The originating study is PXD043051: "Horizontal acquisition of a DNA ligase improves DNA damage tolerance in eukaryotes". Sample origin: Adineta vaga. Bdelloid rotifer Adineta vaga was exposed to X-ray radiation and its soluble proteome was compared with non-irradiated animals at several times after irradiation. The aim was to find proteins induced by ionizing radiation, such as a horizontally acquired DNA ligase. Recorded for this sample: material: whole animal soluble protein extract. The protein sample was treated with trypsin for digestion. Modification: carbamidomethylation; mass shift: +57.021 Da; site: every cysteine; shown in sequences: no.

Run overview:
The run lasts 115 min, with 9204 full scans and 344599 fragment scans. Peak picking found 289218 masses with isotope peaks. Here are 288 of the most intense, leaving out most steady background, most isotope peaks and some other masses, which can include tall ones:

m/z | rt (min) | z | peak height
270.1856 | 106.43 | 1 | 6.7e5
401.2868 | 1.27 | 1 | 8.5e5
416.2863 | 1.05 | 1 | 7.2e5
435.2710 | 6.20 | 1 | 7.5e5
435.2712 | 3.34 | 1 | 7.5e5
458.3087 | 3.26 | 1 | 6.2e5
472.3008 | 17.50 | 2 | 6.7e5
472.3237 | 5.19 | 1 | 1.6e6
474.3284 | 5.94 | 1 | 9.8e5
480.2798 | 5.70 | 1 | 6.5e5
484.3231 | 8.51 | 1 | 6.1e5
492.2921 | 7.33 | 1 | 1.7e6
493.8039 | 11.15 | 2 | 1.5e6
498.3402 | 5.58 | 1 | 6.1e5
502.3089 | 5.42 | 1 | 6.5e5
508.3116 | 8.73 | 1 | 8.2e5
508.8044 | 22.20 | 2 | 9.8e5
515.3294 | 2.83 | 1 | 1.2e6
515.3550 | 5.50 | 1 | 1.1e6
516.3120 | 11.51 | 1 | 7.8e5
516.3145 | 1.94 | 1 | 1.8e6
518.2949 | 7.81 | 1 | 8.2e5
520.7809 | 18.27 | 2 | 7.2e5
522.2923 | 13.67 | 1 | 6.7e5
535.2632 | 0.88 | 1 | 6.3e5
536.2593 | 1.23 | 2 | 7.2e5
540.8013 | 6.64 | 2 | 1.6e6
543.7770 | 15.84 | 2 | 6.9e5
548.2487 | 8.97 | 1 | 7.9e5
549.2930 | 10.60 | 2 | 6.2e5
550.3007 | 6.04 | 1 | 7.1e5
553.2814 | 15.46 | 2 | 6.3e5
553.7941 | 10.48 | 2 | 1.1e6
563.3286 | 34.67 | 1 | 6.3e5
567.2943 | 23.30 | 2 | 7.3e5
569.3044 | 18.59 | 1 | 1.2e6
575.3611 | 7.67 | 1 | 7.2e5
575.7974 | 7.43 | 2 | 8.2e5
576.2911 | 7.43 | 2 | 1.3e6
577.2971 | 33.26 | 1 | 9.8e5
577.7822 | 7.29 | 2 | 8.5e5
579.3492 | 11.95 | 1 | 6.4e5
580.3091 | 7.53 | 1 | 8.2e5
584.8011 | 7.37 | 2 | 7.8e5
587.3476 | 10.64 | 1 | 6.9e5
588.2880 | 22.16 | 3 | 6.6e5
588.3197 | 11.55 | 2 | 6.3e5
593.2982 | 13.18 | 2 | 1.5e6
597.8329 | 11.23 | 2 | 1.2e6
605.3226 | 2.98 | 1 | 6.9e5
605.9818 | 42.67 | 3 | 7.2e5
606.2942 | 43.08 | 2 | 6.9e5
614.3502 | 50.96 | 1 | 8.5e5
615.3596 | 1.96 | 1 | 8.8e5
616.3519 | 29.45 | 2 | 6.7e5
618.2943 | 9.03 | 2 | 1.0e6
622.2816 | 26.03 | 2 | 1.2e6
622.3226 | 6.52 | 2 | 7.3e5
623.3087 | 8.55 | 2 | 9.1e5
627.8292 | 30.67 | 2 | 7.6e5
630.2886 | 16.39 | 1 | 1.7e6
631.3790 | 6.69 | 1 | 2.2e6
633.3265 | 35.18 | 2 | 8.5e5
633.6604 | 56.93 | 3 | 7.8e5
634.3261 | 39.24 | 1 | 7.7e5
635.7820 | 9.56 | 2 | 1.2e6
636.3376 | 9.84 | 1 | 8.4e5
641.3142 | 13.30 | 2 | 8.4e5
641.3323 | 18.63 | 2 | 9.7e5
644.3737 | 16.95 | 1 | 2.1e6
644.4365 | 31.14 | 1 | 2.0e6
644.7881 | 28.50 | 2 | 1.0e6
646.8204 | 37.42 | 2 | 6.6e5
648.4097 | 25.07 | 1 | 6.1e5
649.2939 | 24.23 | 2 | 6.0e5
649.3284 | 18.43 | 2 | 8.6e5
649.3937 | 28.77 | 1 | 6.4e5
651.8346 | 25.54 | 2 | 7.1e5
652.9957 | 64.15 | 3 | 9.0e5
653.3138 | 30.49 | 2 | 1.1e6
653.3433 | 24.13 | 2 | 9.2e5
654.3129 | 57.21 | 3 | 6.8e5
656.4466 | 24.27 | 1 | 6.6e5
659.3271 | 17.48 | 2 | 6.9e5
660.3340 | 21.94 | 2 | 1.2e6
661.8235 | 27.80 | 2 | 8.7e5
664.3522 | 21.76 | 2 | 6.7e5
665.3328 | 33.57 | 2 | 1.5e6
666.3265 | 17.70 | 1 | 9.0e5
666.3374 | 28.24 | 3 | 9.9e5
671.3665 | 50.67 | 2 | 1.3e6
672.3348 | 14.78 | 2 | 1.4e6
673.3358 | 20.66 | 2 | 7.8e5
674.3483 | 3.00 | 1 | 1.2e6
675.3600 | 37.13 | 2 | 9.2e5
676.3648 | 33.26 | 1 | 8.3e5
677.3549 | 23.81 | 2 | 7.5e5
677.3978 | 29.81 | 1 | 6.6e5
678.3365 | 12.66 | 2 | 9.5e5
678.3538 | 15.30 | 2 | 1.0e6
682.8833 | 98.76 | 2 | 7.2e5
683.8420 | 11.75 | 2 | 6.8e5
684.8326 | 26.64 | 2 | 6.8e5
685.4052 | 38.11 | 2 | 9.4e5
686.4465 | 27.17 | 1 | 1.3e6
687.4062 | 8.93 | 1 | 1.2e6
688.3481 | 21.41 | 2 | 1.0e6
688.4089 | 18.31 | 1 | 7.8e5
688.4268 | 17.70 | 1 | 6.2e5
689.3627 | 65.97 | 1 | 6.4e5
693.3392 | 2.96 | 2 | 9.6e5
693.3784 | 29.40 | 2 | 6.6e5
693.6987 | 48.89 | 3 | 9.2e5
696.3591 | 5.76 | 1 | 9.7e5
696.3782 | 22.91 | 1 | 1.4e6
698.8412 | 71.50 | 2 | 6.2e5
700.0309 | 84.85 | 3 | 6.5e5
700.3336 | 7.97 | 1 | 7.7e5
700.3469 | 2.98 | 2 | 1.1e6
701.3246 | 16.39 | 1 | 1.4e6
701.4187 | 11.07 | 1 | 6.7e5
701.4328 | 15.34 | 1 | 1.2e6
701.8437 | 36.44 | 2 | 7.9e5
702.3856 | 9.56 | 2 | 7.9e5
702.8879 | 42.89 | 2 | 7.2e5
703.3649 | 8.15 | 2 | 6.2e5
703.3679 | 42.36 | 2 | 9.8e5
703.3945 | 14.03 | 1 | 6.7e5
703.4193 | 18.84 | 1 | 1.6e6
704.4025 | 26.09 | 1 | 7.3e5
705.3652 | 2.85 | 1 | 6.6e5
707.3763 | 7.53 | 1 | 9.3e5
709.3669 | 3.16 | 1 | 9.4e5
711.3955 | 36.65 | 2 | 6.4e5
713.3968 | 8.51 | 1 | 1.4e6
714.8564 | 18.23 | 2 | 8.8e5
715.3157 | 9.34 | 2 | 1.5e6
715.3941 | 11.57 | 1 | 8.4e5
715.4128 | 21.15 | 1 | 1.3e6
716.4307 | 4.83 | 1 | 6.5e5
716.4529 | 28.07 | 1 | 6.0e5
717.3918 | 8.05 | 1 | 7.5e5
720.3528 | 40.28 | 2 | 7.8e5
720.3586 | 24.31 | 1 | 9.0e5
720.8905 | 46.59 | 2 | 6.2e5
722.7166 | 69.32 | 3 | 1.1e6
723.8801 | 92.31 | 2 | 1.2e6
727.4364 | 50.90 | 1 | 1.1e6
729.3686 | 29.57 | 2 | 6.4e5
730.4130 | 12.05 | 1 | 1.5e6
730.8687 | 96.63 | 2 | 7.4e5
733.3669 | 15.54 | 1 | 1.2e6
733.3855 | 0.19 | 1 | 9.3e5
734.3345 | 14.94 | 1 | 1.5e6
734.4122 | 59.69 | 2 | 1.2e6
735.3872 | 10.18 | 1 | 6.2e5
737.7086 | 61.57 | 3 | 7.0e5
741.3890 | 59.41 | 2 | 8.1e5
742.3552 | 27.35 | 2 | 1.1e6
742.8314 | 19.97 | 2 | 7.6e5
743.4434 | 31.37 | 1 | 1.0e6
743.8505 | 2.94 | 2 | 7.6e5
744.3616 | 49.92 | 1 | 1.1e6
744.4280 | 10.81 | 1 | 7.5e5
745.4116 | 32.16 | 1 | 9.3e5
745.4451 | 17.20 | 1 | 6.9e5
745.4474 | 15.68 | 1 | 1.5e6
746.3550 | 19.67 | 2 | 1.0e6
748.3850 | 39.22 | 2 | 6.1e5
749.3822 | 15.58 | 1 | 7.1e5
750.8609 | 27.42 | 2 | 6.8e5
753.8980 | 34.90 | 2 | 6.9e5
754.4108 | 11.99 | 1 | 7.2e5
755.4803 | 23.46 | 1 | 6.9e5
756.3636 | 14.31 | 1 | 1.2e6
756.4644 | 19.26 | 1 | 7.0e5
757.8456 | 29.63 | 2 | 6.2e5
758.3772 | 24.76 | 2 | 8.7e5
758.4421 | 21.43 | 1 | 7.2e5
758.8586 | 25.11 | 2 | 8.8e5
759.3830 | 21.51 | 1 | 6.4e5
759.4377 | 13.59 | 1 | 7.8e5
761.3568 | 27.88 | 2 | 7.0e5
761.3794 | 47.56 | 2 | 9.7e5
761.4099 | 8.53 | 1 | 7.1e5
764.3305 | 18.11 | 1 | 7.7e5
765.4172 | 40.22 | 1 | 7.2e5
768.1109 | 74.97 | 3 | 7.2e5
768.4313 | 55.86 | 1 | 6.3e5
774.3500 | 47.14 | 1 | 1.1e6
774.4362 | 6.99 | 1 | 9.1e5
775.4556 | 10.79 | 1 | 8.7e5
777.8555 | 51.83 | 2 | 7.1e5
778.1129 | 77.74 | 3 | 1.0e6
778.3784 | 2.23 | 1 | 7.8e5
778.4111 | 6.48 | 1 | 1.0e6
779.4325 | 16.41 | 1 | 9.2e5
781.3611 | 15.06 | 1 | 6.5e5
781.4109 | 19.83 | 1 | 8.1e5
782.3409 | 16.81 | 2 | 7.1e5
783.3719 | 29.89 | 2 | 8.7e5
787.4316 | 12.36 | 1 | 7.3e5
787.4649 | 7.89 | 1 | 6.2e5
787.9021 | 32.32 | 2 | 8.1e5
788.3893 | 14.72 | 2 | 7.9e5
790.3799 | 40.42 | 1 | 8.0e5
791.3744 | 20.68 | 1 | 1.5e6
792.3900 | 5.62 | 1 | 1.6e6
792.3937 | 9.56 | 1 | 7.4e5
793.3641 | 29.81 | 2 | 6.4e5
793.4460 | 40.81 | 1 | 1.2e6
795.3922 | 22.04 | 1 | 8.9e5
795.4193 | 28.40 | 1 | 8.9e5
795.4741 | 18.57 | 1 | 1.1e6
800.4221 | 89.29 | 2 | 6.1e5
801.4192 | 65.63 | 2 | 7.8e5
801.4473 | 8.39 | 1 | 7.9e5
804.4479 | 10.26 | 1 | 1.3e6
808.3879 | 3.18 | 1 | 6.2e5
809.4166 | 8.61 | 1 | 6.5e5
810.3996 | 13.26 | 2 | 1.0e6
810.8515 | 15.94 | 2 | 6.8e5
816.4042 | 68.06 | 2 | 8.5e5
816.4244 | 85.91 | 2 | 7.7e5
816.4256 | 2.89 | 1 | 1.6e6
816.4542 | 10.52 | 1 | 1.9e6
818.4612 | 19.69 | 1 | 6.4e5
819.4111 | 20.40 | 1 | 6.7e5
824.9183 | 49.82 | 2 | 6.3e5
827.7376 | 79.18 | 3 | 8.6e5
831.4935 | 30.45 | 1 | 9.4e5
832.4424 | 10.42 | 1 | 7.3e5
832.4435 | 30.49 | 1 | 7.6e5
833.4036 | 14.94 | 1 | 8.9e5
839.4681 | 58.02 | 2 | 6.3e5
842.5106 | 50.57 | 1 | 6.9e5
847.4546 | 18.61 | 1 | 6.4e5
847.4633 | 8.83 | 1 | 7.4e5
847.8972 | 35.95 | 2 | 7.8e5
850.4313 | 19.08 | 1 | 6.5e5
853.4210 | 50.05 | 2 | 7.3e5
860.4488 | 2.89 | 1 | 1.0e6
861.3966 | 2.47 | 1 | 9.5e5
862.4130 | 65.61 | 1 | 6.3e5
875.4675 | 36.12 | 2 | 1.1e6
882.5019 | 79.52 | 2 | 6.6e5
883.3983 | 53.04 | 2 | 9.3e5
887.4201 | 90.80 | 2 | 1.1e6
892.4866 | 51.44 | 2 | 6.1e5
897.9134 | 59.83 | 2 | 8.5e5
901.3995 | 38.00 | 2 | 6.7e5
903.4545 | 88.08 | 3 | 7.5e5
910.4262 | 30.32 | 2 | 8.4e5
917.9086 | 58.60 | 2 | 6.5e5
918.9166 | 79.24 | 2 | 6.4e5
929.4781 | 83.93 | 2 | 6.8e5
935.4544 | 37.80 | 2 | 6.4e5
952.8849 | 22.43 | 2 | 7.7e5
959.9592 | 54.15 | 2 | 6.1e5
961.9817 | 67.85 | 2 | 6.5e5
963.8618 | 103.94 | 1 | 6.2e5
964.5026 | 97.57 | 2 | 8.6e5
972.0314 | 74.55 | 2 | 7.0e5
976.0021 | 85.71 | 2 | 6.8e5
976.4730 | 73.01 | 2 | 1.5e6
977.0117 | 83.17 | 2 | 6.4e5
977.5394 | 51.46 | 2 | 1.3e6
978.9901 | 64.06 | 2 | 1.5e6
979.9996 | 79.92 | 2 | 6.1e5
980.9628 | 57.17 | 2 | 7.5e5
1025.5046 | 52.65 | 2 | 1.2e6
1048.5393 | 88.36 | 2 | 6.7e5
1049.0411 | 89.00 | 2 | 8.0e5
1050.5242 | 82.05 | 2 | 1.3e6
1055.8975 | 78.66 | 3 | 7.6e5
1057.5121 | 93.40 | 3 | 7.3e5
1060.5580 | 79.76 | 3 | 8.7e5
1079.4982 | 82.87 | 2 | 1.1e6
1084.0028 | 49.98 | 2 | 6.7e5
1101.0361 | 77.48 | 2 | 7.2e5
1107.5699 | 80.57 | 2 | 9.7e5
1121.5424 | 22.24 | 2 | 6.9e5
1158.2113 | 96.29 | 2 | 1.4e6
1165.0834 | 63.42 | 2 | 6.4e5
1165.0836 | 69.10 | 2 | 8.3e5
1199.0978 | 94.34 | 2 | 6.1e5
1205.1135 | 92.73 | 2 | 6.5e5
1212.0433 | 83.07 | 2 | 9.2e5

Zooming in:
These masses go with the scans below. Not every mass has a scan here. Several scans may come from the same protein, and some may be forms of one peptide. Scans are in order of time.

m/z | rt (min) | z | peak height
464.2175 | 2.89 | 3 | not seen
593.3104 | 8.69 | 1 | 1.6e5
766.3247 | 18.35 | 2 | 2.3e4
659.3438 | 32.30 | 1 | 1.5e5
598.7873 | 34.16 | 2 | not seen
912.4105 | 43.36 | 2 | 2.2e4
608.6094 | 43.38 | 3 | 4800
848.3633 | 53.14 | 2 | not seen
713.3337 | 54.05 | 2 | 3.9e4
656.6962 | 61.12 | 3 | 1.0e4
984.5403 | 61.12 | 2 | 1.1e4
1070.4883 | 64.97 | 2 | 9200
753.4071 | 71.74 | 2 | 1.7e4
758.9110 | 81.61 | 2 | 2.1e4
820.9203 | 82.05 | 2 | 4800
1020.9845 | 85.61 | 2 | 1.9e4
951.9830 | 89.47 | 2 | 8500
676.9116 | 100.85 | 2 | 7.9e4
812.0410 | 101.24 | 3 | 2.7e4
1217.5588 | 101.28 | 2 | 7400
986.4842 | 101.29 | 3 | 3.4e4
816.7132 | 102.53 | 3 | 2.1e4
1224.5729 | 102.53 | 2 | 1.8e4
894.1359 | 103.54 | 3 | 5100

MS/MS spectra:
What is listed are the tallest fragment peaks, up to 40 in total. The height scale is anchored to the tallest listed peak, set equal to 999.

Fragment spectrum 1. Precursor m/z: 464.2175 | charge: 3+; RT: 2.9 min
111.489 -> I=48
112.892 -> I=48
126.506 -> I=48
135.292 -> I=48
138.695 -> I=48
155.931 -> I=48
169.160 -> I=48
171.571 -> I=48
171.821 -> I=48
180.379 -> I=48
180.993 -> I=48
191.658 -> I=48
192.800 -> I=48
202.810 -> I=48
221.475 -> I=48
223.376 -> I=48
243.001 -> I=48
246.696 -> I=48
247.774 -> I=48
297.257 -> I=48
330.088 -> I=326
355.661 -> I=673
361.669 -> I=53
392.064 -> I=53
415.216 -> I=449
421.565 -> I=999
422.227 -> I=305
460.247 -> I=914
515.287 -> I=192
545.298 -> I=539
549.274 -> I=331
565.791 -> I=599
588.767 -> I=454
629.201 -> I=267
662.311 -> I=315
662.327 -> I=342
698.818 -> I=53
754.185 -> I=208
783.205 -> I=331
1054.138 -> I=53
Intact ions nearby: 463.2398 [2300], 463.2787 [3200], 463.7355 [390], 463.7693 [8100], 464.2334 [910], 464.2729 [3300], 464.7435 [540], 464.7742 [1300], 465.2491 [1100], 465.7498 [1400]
What it could be: unknown

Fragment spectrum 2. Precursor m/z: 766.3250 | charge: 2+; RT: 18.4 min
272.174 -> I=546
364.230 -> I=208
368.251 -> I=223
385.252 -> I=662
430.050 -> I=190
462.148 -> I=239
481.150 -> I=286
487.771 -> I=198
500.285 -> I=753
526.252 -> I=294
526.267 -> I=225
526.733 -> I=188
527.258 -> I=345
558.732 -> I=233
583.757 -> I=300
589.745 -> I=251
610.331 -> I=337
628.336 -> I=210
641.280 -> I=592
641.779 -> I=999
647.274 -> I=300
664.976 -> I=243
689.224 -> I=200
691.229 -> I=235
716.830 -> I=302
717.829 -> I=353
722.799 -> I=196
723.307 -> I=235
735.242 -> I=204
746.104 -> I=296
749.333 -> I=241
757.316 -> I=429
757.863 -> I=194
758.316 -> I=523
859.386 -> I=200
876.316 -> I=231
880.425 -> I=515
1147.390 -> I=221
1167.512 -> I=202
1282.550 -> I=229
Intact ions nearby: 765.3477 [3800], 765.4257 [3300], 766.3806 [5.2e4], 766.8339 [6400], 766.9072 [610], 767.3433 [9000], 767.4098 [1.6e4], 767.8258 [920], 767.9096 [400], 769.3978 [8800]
What it could be:
1. SYDDGNDQHDLPR - 98%
From: Nuclear transcription factor Y subunit beta (XAT740_LOCUS4566, A0A813V5Y8, Adineta ricciae)
Assignments:
272.174 → y2
385.252 → y3
500.285 → y4
880.425 → y7
526.252 → y9++
583.757 → y10++
641.280 → y11++
722.799 → y12++
481.150 → b4
1147.390 → b10
757.316 → p-H2O++
723.307 → y12++ M+1

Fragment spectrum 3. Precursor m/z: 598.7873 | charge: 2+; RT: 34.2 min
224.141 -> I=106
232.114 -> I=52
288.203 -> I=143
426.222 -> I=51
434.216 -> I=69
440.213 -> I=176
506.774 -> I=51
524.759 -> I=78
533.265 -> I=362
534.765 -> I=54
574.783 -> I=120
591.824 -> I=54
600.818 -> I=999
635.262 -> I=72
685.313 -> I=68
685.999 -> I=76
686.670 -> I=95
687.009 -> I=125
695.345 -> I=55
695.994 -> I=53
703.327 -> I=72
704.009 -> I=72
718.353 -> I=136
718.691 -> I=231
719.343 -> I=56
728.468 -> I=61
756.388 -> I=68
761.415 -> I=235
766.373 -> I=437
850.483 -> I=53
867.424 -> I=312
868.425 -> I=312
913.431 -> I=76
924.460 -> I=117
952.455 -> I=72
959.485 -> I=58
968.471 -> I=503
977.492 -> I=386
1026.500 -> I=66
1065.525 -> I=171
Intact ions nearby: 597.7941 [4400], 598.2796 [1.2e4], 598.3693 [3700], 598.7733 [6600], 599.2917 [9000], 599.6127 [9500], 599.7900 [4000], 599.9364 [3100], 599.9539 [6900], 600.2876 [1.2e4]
What it could be:
1. MPTTGEEYLR - 99%
From: Gem-associated protein 2 (EDS130_LOCUS16901, A0A814JNM1, Adineta ricciae)
Assignments:
288.203 → y2
766.373 → y6
867.424 → y7
434.216 → y7++
968.471 → y8
1065.525 → y9
533.265 → y9++
868.425 → y7 M+1

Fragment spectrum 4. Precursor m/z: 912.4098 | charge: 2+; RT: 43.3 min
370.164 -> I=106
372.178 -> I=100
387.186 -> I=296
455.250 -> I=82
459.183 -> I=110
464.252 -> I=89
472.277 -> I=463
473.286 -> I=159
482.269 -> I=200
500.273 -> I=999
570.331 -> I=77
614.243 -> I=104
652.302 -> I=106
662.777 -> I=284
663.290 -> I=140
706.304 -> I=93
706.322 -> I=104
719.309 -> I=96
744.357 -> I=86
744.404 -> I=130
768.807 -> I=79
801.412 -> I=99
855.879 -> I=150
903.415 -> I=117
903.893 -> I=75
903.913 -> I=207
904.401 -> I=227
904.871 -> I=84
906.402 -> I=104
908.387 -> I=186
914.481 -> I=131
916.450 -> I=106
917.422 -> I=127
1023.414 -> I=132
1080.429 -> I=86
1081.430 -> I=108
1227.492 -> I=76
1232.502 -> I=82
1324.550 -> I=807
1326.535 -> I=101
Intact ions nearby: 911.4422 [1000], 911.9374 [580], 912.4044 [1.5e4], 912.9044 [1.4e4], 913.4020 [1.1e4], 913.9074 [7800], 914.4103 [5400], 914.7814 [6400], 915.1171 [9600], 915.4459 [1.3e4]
What it could be:
1. KEEIPFGDSDECEIR - 99%
From: Queuosine 5'-phosphate N-glycosylase/hydrolase (EDS130_LOCUS41594, A0A815S5I6, Adineta ricciae)
Assignments:
706.322 → y5
908.387 → y7
1023.414 → y8
1080.429 → y9
1227.492 → y10
614.243 → y10++
1324.550 → y11
662.777 → y11++
719.309 → y12++
387.186 → b3
500.273 → b4
744.404 → b6
801.412 → b7
916.450 → b8
768.807 → b13++
370.164 → b3-NH3
482.269 → b4-H2O
472.277 → a4
903.415 → p-H2O++
903.893 → p-NH3++
372.178 → internal EEI
903.913 → p-H2O++ M+1
1081.430 → y9 M+1

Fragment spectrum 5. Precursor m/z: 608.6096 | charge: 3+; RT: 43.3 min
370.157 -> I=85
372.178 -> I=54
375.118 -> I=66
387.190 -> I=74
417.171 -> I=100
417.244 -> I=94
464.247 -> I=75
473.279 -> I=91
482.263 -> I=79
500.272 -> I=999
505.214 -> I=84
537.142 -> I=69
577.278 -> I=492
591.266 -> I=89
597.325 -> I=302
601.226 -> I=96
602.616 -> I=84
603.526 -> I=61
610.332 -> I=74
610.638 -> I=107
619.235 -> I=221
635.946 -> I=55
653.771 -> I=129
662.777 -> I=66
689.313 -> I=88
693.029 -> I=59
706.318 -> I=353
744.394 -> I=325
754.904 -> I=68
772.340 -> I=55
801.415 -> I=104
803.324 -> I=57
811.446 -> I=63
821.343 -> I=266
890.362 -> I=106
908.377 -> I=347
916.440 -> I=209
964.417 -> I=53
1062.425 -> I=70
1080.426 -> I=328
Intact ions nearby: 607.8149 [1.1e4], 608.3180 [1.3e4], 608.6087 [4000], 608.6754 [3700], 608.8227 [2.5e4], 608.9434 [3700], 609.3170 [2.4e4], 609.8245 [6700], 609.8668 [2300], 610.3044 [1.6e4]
Same neutral mass as scan 4, in a different charge state and at about the same time. Recurring here: scan 4's b4, b6, b7, b8, y5, y7, y9 and y11++.
What it could be:
1. KEEIPFGDSDECEIR - 99%
From: Queuosine 5'-phosphate N-glycosylase/hydrolase (EDS130_LOCUS41594, A0A815S5I6, Adineta ricciae)
Assignments:
417.244 → y3
577.278 → y4
706.318 → y5
821.343 → y6
908.377 → y7
1080.426 → y9
662.777 → y11++
387.190 → b3
500.272 → b4
597.325 → b5
744.394 → b6
801.415 → b7
916.440 → b8
890.362 → y7-H2O
1062.425 → y9-H2O
653.771 → y11-H2O++
370.157 → b3-NH3
482.263 → b4-H2O
372.178 → internal EEI
619.235 → internal PFGDSD

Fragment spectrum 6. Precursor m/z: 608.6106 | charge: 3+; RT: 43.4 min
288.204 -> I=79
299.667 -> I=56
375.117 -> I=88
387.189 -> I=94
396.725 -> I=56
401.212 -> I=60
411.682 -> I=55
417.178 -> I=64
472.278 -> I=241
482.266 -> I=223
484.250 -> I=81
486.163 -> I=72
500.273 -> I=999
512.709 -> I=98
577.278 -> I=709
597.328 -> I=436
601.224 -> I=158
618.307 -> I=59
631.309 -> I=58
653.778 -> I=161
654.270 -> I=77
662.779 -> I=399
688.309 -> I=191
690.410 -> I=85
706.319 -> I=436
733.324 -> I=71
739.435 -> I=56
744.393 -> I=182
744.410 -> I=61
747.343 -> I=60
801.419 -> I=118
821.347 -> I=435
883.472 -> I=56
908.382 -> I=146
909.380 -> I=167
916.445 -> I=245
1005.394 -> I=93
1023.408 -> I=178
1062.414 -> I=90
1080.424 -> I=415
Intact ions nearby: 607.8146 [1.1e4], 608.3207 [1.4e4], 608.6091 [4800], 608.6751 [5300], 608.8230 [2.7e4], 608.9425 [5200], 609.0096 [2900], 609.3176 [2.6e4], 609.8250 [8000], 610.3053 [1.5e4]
The same precursor as scan 5 and at about the same time. Recurring here: scan 5's b7, b8, y4, y5, y6, y7, y9 and y11++.
What it could be:
1. KEEIPFGDSDECEIR - 99%
From: Queuosine 5'-phosphate N-glycosylase/hydrolase (EDS130_LOCUS41594, A0A815S5I6, Adineta ricciae)
Assignments:
288.204 → y2
577.278 → y4
706.319 → y5
821.347 → y6
908.382 → y7
1023.408 → y8
1080.424 → y9
662.779 → y11++
387.189 → b3
500.273 → b4
597.328 → b5
744.393 → b6
801.419 → b7
401.212 → b7++
916.445 → b8
688.309 → y5-H2O
1005.394 → y8-H2O
1062.414 → y9-H2O
653.778 → y11-H2O++
654.270 → y11-NH3++
482.266 → b4-H2O
472.278 → a4
375.117 → internal GDSD
417.178 → internal PFGD
909.380 → y7 M+1

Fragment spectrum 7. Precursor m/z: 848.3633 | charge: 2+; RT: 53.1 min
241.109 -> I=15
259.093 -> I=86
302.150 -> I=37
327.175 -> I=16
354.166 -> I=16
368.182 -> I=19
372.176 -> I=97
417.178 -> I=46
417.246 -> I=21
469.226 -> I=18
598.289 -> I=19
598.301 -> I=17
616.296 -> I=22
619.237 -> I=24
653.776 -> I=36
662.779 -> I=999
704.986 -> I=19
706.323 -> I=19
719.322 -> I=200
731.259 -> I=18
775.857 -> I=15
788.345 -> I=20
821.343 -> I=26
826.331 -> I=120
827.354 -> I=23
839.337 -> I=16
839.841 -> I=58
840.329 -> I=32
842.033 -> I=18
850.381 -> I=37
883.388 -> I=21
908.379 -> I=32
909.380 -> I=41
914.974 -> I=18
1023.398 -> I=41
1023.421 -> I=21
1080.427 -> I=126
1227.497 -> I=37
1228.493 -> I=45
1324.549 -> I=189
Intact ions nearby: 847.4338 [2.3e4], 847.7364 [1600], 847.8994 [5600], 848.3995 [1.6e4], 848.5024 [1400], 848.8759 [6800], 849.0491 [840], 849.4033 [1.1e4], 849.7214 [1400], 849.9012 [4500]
Compared with scan 4, the neutral mass is about 128.09 Da lighter. Recurring here: scan 4's y5, y7, y8, y9, y10, y11, y11++ and y12++. Shifted by that mass: scan 4's b3 to 259.093 (b2 here), b4 to 372.176 (b3 here), b6 to 616.296 (b5 here), b8 to 788.345 (b7 here).
What it could be:
1. EEIPFGDSDECEIR - 99%
From: Queuosine 5'-phosphate N-glycosylase/hydrolase (EDS130_LOCUS41594, A0A815S5I6, Adineta ricciae)
Assignments:
417.246 → y3
706.323 → y5
821.343 → y6
908.379 → y7
1023.398 → y8
1080.427 → y9
1227.497 → y10
1324.549 → y11
662.779 → y11++
719.322 → y12++
259.093 → b2
372.176 → b3
469.226 → b4
616.296 → b5
788.345 → b7
653.776 → y11-H2O++
354.166 → b3-H2O
598.289 → b5-H2O
839.841 → p-NH3++
302.150 → internal PFG
417.178 → internal PFGD
619.237 → internal PFGDSD
1228.493 → y10 M+1

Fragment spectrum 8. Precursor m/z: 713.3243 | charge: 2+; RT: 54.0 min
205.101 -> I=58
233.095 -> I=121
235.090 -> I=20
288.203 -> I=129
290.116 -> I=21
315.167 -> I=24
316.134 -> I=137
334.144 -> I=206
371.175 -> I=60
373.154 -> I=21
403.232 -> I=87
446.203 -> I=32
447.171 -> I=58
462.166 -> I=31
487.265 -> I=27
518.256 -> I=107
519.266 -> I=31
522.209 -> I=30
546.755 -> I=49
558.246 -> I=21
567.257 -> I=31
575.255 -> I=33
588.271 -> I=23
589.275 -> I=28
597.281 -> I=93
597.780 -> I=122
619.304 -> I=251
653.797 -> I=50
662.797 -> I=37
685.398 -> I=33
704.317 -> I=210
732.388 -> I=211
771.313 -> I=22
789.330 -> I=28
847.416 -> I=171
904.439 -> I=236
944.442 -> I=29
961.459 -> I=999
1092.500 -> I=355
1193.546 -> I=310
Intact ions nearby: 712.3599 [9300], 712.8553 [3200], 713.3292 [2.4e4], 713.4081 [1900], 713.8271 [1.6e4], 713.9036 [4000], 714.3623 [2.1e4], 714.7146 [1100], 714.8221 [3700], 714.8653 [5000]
What it could be:
1. TMTMGGELSDDLR - 99%
From: Nuclear transcription factor Y subunit beta (XAT740_LOCUS4566, A0A813V5Y8, Adineta ricciae)
Assignments:
288.203 → y2
403.232 → y3
518.256 → y4
847.416 → y7
904.439 → y8
961.459 → y9
1092.500 → y10
546.755 → y10++
1193.546 → y11
597.281 → y11++
662.797 → y12++
233.095 → b2
334.144 → b3
522.209 → b5
944.442 → y9-NH3
653.797 → y12-H2O++
316.134 → b3-H2O
447.171 → b4-H2O
205.101 → a2
704.317 → p-H2O++
290.116 → internal TMG
597.780 → y11++ M+1

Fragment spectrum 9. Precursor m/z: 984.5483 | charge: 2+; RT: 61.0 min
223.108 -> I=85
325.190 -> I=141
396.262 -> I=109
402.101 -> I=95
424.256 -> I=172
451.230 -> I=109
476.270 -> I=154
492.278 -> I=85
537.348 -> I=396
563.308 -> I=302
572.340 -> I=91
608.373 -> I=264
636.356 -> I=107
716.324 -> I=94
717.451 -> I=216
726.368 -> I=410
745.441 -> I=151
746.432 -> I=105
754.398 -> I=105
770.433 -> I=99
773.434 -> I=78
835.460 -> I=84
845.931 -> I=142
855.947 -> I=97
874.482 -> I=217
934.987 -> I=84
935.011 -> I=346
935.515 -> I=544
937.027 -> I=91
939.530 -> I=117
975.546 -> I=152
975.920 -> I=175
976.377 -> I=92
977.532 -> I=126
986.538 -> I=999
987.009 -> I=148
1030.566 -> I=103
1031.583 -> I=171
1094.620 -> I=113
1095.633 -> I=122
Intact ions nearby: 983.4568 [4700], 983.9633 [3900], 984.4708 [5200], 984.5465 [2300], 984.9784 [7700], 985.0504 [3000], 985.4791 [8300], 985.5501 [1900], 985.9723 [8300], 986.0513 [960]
What it could be:
1. VPQVLAHEGVLVYSSELK - 99%
From: Queuosine 5'-phosphate N-glycosylase/hydrolase (EDS130_LOCUS41594, A0A815S5I6, Adineta ricciae)
Assignments:
476.270 → y4
563.308 → y5
726.368 → y6
1094.620 → y10
935.011 → y17++
325.190 → b3
424.256 → b4
537.348 → b5
608.373 → b6
745.441 → b7
874.482 → b8
1030.566 → b10
572.340 → b11++
845.931 → b16-H2O++
396.262 → a4
975.546 → p-H2O++
451.230 → internal LAHE
935.515 → y17++ M+1

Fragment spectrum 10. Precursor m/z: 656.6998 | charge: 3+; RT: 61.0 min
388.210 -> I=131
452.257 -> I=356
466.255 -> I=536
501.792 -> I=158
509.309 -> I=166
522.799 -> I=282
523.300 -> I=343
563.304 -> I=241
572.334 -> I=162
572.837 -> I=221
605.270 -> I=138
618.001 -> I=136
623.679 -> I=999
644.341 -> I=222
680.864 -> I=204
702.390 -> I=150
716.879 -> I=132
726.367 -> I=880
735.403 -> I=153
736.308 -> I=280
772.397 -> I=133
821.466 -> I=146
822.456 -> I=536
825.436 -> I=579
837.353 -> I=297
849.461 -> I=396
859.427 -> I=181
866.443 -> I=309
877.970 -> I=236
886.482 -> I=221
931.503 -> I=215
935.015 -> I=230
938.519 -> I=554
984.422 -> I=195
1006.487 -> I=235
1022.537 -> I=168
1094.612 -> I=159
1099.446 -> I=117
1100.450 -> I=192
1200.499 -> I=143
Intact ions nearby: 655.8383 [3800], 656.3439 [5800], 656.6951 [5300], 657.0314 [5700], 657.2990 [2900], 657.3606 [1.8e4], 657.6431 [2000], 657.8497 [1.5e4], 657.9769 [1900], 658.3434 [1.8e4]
Same neutral mass as scan 9, at another charge and at about the same time. The peaks in common include scan 9's b11++, y5, y6, y10 and y17++.
What it could be:
1. VPQVLAHEGVLVYSSELK - 99%
From: Queuosine 5'-phosphate N-glycosylase/hydrolase (EDS130_LOCUS41594, A0A815S5I6, Adineta ricciae)
Assignments:
563.304 → y5
726.367 → y6
825.436 → y7
938.519 → y8
1094.612 → y10
680.864 → y12++
822.456 → y15++
886.482 → y16++
935.015 → y17++
623.679 → y17+++
931.503 → b9
466.255 → b9++
572.334 → b11++
877.970 → y16-NH3++
509.309 → internal PQVLA
572.837 → b11++ M+1

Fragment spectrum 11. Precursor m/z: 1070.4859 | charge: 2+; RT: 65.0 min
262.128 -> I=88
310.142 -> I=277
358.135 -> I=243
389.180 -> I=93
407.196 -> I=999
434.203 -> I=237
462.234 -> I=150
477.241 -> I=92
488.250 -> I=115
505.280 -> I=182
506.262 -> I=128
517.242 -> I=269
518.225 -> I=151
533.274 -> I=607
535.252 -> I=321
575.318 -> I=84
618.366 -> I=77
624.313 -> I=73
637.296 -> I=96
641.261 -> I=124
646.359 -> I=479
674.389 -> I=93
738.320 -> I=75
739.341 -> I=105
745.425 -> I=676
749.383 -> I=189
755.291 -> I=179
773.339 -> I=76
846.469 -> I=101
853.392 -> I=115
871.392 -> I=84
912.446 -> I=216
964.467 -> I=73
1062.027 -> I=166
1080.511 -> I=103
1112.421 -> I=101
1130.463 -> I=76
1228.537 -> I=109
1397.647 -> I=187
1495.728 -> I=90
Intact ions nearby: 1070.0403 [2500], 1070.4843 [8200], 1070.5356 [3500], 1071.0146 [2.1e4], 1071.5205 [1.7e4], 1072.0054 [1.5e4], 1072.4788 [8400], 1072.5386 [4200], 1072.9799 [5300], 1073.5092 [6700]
What it could be:
1. NDQPGENPNYVYTIQPYQ - 90%
From: Nuclear transcription factor Y subunit beta (XAT740_LOCUS4566, A0A813V5Y8, Adineta ricciae)
Assignments:
310.142 → y2
407.196 → y3
535.252 → y4
749.383 → y6
912.446 → y7
358.135 → b3
641.261 → b6
755.291 → b7
1228.537 → b11
389.180 → y3-H2O
517.242 → y4-H2O
518.225 → y4-NH3
1112.421 → b10-NH3
506.262 → internal YTIQ
637.296 → internal PNYVY

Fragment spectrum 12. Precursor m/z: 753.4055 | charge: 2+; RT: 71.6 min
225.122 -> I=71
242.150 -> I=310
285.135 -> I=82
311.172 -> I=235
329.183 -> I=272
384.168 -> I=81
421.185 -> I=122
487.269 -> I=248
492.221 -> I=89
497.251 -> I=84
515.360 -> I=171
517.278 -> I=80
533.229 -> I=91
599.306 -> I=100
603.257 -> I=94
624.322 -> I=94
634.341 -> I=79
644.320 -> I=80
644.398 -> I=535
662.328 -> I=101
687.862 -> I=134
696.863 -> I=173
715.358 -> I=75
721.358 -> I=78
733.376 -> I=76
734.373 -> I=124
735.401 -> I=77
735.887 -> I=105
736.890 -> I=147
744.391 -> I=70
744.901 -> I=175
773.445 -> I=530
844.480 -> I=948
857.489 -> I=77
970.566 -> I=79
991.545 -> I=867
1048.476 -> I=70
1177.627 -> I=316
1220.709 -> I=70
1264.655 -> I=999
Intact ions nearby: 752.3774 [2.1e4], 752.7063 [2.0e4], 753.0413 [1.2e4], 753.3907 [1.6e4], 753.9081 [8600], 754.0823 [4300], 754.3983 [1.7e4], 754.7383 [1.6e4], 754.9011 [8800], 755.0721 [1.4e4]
What it could be:
1. LQSWFAEEGLVVK - 99%
From: Alpha-ketoglutarate-dependent dioxygenase AlkB-like domain-containing protein (KXQ929_LOCUS48334, A0A820L8Q1, Adineta steineri)
Assignments:
515.360 → y5
644.398 → y6
773.445 → y7
844.480 → y8
991.545 → y9
1177.627 → y10
1264.655 → y11
696.863 → y12++
242.150 → b2
329.183 → b3
662.328 → b5
733.376 → b6
1048.476 → b9
487.269 → y9-H2O++
624.322 → y11-NH3++
687.862 → y12-H2O++
225.122 → b2-NH3
311.172 → b3-H2O
497.251 → b4-H2O
644.320 → b5-H2O
715.358 → b6-H2O
634.341 → a5
744.391 → p-H2O++
744.901 → p-NH3++
421.185 → internal SWF

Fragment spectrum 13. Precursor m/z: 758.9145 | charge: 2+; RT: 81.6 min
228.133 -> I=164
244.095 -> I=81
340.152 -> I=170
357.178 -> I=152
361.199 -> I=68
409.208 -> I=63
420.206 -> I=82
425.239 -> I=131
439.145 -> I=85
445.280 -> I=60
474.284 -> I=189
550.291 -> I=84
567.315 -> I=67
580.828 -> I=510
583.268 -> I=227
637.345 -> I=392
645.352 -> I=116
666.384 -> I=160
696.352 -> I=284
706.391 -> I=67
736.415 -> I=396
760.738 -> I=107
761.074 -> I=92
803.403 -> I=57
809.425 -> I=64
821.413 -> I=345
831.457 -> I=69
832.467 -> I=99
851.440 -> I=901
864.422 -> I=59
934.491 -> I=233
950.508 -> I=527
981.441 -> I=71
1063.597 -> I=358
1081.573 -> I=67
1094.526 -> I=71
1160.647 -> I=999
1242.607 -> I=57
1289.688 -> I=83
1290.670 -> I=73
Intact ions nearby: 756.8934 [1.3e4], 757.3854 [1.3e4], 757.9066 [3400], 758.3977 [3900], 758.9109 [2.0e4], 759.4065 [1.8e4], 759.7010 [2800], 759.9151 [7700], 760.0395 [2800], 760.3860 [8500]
What it could be:
1. LNEPLVDVYLWR - 99%
From: Queuosine 5'-phosphate N-glycosylase/hydrolase (EDS130_LOCUS41594, A0A815S5I6, Adineta ricciae)
Assignments:
361.199 → y2
474.284 → y3
637.345 → y4
736.415 → y5
851.440 → y6
950.508 → y7
1063.597 → y8
1160.647 → y9
580.828 → y9++
1289.688 → y10
645.352 → y10++
228.133 → b2
357.178 → b3
567.315 → b5
666.384 → b6
340.152 → b3-NH3
550.291 → b5-NH3
244.095 → internal NE
425.239 → internal PLVD

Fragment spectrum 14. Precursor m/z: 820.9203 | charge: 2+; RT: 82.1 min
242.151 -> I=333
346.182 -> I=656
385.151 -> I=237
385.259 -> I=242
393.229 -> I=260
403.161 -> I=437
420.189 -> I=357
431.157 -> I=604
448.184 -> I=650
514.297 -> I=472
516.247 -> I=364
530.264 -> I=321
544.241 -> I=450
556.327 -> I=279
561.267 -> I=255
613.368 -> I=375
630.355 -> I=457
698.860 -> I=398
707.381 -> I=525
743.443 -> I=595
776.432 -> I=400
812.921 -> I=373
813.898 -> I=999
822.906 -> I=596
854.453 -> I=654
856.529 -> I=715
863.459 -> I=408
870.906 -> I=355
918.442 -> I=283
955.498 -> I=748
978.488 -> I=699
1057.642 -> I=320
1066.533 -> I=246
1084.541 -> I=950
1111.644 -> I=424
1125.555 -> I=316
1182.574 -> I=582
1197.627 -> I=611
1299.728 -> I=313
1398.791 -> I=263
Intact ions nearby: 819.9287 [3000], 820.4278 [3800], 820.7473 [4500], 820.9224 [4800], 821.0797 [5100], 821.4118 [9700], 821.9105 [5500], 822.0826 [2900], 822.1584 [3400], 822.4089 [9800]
What it could be:
1. MLTLGFDSYVEPLR - 99%
From: Nuclear transcription factor Y subunit beta (XAT740_LOCUS4566, A0A813V5Y8, Adineta ricciae)
Assignments:
385.259 → y3
514.297 → y4
613.368 → y5
776.432 → y6
863.459 → y7
978.488 → y8
1125.555 → y9
1182.574 → y10
698.860 → y12++
346.182 → b3

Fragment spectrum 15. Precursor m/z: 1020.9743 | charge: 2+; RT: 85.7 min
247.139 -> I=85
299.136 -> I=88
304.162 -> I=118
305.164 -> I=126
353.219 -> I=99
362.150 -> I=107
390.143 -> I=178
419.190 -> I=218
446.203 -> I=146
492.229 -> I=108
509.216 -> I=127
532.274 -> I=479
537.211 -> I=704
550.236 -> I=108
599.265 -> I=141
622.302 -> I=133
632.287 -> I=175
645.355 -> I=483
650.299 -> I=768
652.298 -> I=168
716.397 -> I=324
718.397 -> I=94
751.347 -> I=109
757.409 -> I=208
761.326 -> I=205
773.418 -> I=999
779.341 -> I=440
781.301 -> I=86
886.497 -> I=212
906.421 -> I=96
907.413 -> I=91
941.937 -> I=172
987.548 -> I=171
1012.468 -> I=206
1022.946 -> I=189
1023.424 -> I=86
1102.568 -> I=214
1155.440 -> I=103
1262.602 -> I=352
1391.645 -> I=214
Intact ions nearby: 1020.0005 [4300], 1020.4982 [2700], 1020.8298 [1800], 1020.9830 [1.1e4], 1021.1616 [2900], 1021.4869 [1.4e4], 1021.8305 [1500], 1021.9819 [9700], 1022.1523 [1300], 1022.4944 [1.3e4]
What it could be:
1. SAACFIECDTLGALLDER - 99%
From: BTB domain-containing protein (QVE165_LOCUS50126, A0A815ZB96, Adineta steineri)
Assignments:
304.162 → y2
419.190 → y3
532.274 → y4
645.355 → y5
716.397 → y6
773.418 → y7
886.497 → y8
987.548 → y9
1102.568 → y10
1262.602 → y11
1391.645 → y12
906.421 → y15++
941.937 → y16++
390.143 → b4
537.211 → b5
650.299 → b6
779.341 → b7
1155.440 → b10
632.287 → b6-H2O
761.326 → b7-H2O
362.150 → a4
509.216 → a5
622.302 → a6
751.347 → a7
1012.468 → p-NH3++
492.229 → internal ACFI
550.236 → internal CFIE

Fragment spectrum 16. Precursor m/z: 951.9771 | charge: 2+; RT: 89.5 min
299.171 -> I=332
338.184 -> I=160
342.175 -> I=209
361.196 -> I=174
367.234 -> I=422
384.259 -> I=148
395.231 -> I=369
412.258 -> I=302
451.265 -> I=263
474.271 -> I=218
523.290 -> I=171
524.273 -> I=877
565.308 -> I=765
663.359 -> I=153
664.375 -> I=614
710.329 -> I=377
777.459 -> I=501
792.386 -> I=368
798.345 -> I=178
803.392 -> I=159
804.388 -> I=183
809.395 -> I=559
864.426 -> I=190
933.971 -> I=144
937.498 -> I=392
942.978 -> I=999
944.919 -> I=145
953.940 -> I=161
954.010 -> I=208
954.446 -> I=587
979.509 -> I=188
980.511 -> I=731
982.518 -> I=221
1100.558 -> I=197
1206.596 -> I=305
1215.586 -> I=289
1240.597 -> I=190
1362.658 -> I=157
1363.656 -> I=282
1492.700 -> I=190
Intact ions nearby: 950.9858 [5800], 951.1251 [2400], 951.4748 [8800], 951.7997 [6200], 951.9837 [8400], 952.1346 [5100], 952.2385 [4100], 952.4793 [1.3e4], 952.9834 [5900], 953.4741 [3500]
What it could be:
1. QLGIEFDYCLVNLYR - 99%
From: Alpha-ketoglutarate-dependent dioxygenase AlkB-like domain-containing protein (KXQ929_LOCUS48334, A0A820L8Q1, Adineta steineri)
Assignments:
338.184 → y2
451.265 → y3
565.308 → y4
664.375 → y5
777.459 → y6
937.498 → y7
1100.558 → y8
1215.586 → y9
1362.658 → y10
299.171 → b3
412.258 → b4
803.392 → b7
395.231 → b4-NH3
523.290 → b5-H2O
524.273 → b5-NH3
384.259 → a4
942.978 → p-H2O++

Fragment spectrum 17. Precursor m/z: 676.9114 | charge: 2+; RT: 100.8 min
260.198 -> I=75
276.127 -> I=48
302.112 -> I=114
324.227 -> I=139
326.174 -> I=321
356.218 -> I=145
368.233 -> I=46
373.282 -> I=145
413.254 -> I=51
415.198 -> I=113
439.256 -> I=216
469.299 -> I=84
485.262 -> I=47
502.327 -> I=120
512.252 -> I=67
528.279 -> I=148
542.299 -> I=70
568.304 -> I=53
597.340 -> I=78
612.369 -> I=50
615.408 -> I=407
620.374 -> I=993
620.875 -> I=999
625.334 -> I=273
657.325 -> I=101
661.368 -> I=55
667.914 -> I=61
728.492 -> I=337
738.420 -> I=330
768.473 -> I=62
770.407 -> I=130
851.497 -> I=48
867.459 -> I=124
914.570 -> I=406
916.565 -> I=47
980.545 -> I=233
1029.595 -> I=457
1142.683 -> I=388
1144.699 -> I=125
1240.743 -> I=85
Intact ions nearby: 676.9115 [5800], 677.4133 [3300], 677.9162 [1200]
What it could be:
1. LPLEWVIELIK - 98%
From: BTB domain-containing protein (QVE165_LOCUS50126, A0A815ZB96, Adineta steineri)
Assignments:
260.198 → y2
373.282 → y3
502.327 → y4
615.408 → y5
1029.595 → y8
1142.683 → y9
620.374 → y10++
324.227 → b3
738.420 → b6
851.497 → b7
980.545 → b8
667.914 → p-H2O++
356.218 → internal IEL
415.198 → internal EWV
469.299 → internal IELI
528.279 → internal LEWV
625.334 → internal PLEWV
620.875 → y10++ M+1

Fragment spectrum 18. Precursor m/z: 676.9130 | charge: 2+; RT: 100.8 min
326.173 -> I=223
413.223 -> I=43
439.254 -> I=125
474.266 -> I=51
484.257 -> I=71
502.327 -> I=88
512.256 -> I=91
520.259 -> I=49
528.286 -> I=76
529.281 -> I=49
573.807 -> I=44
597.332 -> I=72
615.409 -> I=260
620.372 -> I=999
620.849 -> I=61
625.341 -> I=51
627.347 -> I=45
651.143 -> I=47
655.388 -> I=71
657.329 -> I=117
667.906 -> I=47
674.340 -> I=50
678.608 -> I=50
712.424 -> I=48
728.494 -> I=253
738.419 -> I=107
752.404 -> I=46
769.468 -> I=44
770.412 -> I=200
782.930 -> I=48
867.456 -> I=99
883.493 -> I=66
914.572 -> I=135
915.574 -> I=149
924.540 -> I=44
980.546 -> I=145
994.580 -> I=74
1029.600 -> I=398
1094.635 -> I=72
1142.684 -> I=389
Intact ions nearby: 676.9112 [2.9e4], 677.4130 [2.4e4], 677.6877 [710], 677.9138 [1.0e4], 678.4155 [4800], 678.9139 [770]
Same precursor as scan 17 and at about the same time. The peaks in common include that scan's b6, b8, y4, y5, y8, y9 and y10++.
What it could be:
1. LPLEWVIELIK - 99%
From: BTB domain-containing protein (QVE165_LOCUS50126, A0A815ZB96, Adineta steineri)
Assignments:
502.327 → y4
615.409 → y5
1029.600 → y8
1142.684 → y9
620.372 → y10++
738.419 → b6
980.546 → b8
667.906 → p-H2O++
528.286 → internal LEWV

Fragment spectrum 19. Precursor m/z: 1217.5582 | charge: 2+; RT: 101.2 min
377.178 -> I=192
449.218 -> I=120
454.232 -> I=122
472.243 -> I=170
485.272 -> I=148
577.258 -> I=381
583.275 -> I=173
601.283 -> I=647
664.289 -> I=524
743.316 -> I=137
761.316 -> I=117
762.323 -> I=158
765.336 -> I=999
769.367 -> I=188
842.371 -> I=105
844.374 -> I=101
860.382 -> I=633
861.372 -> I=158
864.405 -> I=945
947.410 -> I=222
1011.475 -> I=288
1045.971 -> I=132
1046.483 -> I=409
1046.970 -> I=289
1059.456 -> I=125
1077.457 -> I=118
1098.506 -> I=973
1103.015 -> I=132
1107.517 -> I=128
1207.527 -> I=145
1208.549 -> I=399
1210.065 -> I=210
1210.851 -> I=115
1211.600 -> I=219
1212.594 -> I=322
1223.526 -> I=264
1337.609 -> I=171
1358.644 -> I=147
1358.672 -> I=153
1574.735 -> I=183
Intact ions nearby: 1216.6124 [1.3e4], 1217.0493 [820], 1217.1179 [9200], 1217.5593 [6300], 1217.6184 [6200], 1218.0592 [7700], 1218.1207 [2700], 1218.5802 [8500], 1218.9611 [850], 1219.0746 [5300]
What it could be:
1. ETIQECVSEFISFVTSEASDR - 99%
From: Nuclear transcription factor Y subunit beta (XAT740_LOCUS4566, A0A813V5Y8, Adineta ricciae)
Assignments:
377.178 → y3
577.258 → y5
664.289 → y6
765.336 → y7
864.405 → y8
1011.475 → y9
1098.506 → y10
1211.600 → y11
1574.735 → y14
1045.971 → y18++
472.243 → b4
601.283 → b5
761.316 → b6
860.382 → b7
947.410 → b8
1223.526 → b10
454.232 → b4-H2O
583.275 → b5-H2O
842.371 → b7-H2O
1208.549 → p-H2O++
1212.594 → y11 M+1

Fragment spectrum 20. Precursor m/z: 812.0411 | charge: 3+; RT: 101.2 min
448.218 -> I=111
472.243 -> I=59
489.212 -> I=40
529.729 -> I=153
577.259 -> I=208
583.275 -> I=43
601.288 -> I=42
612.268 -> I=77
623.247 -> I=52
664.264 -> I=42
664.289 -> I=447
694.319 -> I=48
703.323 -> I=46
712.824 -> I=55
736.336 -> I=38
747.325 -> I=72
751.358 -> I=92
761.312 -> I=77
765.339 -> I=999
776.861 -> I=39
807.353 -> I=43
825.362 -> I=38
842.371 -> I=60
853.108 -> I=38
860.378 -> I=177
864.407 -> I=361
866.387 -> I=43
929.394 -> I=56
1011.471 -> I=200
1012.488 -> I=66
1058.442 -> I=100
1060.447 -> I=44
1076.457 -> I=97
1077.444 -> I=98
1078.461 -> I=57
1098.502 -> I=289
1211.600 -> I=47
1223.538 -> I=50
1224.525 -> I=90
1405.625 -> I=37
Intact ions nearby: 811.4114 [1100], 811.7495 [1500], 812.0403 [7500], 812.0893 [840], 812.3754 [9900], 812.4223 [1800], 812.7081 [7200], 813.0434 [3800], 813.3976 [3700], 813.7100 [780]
The same neutral mass as scan 19, at another charge and at about the same time. Recurring here: scan 19's b10, y5, y6, y7, y8, y9, y10 and y11.
What it could be:
1. ETIQECVSEFISFVTSEASDR - 99%
From: Nuclear transcription factor Y subunit beta (XAT740_LOCUS4566, A0A813V5Y8, Adineta ricciae)
Assignments:
448.218 → y4
577.259 → y5
664.289 → y6
765.339 → y7
864.407 → y8
1011.471 → y9
1098.502 → y10
1211.600 → y11
472.243 → b4
601.288 → b5
761.312 → b6
860.378 → b7
1076.457 → b9
1223.538 → b10
747.325 → y7-H2O
583.275 → b5-H2O
842.371 → b7-H2O
929.394 → b8-H2O
1058.442 → b9-H2O
1405.625 → b12-H2O

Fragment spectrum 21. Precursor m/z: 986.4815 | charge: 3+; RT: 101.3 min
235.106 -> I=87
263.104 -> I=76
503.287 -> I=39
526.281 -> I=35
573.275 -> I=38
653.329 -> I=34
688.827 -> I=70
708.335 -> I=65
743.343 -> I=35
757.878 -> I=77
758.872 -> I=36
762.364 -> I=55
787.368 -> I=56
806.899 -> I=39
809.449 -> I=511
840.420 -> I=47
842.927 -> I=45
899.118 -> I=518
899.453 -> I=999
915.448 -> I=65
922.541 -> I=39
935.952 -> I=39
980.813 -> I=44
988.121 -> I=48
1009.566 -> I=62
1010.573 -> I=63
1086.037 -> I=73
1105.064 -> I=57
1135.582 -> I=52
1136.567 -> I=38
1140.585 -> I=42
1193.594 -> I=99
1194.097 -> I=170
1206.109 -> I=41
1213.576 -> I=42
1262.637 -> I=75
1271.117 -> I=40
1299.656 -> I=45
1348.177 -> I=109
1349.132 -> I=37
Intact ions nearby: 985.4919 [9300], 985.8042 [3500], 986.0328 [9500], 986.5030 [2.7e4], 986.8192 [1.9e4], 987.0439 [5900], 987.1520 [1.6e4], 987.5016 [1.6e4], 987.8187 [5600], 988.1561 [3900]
What it could be:
1. N(deam)FPGGVDVFNQLADYFYSIPISIDHK - 85%
From: BTB domain-containing protein (QVE165_LOCUS50126, A0A815ZB96, Adineta steineri)
Assignments:
809.449 → y7
922.541 → y8
1009.566 → y9
1086.037 → y18++
1135.582 → y19++
1271.117 → y22++
1299.656 → y23++
1348.177 → y24++
899.118 → y24+++
263.104 → b2
573.275 → b6
787.368 → b8
1262.637 → y22-NH3++
235.106 → a2
980.813 → p-NH3+++
899.453 → y24+++ M+1
1010.573 → y9 M+1

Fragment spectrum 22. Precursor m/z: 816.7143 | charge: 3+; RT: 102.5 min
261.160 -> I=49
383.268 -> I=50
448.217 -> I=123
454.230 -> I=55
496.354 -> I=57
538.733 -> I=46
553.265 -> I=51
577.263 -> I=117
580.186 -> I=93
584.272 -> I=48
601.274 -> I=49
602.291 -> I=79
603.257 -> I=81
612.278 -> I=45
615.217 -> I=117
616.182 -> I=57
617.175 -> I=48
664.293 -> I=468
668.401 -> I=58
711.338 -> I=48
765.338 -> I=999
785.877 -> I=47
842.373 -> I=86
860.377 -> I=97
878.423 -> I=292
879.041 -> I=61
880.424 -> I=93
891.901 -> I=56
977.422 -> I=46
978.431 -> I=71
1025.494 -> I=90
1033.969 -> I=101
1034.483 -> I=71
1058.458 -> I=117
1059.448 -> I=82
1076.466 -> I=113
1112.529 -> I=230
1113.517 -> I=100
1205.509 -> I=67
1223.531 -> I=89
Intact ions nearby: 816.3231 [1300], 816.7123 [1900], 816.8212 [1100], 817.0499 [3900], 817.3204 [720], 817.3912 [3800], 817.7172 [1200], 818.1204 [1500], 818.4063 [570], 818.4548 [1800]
What it could be:
1. ETIQECVSEFISFITSEASDR - 99%
From: a variant or close relative of Nuclear transcription factor Y subunit beta (XAT740_LOCUS4566, A0A813V5Y8, Adineta ricciae)
Assignments:
448.217 → y4
577.263 → y5
664.293 → y6
765.338 → y7
878.423 → y8
1025.494 → y9
1112.529 → y10
860.377 → b7
1076.466 → b9
1223.531 → b10
785.877 → y14-H2O++
454.230 → b4-H2O
842.373 → b7-H2O
1058.458 → b9-H2O
1059.448 → b9-NH3
1205.509 → b10-H2O
261.160 → internal FI

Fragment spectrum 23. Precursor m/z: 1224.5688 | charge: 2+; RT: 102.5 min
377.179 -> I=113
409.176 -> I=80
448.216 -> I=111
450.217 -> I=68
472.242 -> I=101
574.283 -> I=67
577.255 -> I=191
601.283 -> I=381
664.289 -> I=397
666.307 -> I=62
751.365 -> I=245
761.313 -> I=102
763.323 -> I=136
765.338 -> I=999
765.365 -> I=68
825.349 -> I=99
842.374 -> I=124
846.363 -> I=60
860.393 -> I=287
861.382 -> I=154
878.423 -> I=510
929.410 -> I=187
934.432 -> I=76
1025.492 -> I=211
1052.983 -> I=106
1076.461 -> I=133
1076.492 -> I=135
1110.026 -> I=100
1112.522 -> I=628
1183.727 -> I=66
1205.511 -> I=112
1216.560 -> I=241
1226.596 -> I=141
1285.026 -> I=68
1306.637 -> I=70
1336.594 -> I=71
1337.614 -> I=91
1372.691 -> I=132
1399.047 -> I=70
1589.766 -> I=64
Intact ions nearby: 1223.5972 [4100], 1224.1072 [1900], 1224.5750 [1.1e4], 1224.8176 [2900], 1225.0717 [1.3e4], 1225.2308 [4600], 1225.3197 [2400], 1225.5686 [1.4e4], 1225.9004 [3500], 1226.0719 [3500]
The same neutral mass as scan 22, in a different charge state and at about the same time. Shared peaks include that scan's b9, y4, y5, y6, y7, y8, y9 and y10.
What it could be:
1. ETIQECVSEFISFITSEASDR - 99%
From: a variant or close relative of Nuclear transcription factor Y subunit beta (XAT740_LOCUS4566, A0A813V5Y8, Adineta ricciae)
Assignments:
377.179 → y3
448.216 → y4
577.255 → y5
664.289 → y6
765.338 → y7
878.423 → y8
1025.492 → y9
1112.522 → y10
1372.691 → y12
751.365 → y13++
1052.983 → y18++
472.242 → b4
601.283 → b5
761.313 → b6
860.393 → b7
1076.461 → b9
1336.594 → b11
842.374 → b7-H2O
929.410 → b8-H2O
1205.511 → b10-H2O

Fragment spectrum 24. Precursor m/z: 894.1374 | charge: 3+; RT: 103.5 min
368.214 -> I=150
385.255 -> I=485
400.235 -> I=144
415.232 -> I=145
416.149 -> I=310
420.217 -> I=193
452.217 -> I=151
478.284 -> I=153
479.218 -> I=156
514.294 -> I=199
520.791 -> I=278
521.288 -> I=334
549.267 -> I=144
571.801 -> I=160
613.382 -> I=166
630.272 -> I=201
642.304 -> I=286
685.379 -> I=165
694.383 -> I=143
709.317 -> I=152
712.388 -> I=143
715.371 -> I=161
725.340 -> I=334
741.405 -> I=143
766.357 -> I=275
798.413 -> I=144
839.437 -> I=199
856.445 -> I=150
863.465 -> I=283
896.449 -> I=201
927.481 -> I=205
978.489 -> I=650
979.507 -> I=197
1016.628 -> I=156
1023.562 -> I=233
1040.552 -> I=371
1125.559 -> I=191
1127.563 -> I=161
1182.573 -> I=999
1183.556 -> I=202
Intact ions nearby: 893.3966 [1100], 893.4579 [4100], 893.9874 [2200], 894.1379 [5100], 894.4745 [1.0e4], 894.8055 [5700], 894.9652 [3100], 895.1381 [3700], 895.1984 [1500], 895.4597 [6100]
Relative to scan 14, this peptide measures about 1039.56 Da heavier. Shared peaks include scan 14's y3, y4, y7, y8, y9 and y10.
What it could be:
1. TINGEDIILAMLTLGFDSYVEPLR - 90%
From: Nuclear transcription factor Y subunit beta (XAT740_LOCUS4566, A0A813V5Y8, Adineta ricciae)
Assignments:
385.255 → y3
514.294 → y4
863.465 → y7
978.489 → y8
1125.559 → y9
1182.573 → y10
630.272 → b6
856.445 → b8
1040.552 → b10
725.340 → b7-H2O

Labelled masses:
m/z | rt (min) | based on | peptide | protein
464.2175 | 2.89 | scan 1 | no label | -
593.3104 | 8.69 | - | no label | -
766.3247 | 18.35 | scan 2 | SYDDGNDQHDLPR | Nuclear transcription factor Y subunit beta (A0A813V5Y8)
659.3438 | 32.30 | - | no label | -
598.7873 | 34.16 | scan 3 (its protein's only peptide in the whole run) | MPTTGEEYLR | Gem-associated protein 2 (A0A814JNM1) (rests on one peptide)
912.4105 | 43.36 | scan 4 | KEEIPFGDSDECEIR | Queuosine 5'-phosphate N-glycosylase/hydrolase (A0A815S5I6)
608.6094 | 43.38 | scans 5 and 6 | KEEIPFGDSDECEIR | Queuosine 5'-phosphate N-glycosylase/hydrolase (A0A815S5I6)
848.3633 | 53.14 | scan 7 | EEIPFGDSDECEIR | Queuosine 5'-phosphate N-glycosylase/hydrolase (A0A815S5I6)
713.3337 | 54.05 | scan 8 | TMTMGGELSDDLR | Nuclear transcription factor Y subunit beta (A0A813V5Y8)
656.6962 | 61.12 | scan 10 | VPQVLAHEGVLVYSSELK | Queuosine 5'-phosphate N-glycosylase/hydrolase (A0A815S5I6)
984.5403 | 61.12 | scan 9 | VPQVLAHEGVLVYSSELK | Queuosine 5'-phosphate N-glycosylase/hydrolase (A0A815S5I6)
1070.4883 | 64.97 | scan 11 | NDQPGENPNYVYTIQPYQ | Nuclear transcription factor Y subunit beta (A0A813V5Y8)
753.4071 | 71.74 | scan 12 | LQSWFAEEGLVVK | Alpha-ketoglutarate-dependent dioxygenase AlkB-like domain-containing protein (A0A820L8Q1)
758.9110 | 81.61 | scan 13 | LNEPLVDVYLWR | Queuosine 5'-phosphate N-glycosylase/hydrolase (A0A815S5I6)
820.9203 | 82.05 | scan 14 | MLTLGFDSYVEPLR | Nuclear transcription factor Y subunit beta (A0A813V5Y8)
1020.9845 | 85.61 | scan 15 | SAACFIECDTLGALLDER | BTB domain-containing protein (A0A815ZB96)
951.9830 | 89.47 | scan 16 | QLGIEFDYCLVNLYR | Alpha-ketoglutarate-dependent dioxygenase AlkB-like domain-containing protein (A0A820L8Q1)
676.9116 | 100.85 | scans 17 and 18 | LPLEWVIELIK | BTB domain-containing protein (A0A815ZB96)
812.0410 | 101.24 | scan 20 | ETIQECVSEFISFVTSEASDR | Nuclear transcription factor Y subunit beta (A0A813V5Y8)
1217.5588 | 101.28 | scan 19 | ETIQECVSEFISFVTSEASDR | Nuclear transcription factor Y subunit beta (A0A813V5Y8)
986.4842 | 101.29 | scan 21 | N(deam)FPGGVDVFNQLADYFYSIPISIDHK | BTB domain-containing protein (A0A815ZB96)
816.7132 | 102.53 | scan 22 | ETIQECVSEFISFITSEASDR | a variant or close relative of Nuclear transcription factor Y subunit beta (A0A813V5Y8)
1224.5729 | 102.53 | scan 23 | ETIQECVSEFISFITSEASDR | a variant or close relative of Nuclear transcription factor Y subunit beta (A0A813V5Y8)
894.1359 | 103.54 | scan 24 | TINGEDIILAMLTLGFDSYVEPLR | Nuclear transcription factor Y subunit beta (A0A813V5Y8)

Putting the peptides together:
- Scans 2, 8, 11, 14, 19, 20, 22, 23 and 24: 7 peptides of Nuclear transcription factor Y subunit beta (XAT740_LOCUS4566, A0A813V5Y8, Adineta ricciae) or of its close relatives.
- Scans 4, 5, 6, 7, 9, 10 and 13: 4 peptides of Queuosine 5'-phosphate N-glycosylase/hydrolase (EDS130_LOCUS41594, A0A815S5I6, Adineta ricciae). These scans cover residues 106-123, 129-143 and 174-185 of its 207 residues.
- Scans 12 and 16: 2 peptides of Alpha-ketoglutarate-dependent dioxygenase AlkB-like domain-containing protein (KXQ929_LOCUS48334, A0A820L8Q1, Adineta steineri). These scans cover residues 69-81 and 106-120 of its 147 residues.
- Scans 15, 17, 18 and 21: 3 peptides of BTB domain-containing protein (QVE165_LOCUS50126, A0A815ZB96, Adineta steineri). These scans cover residues 55-80, 87-104 and 172-182 of its 553 residues.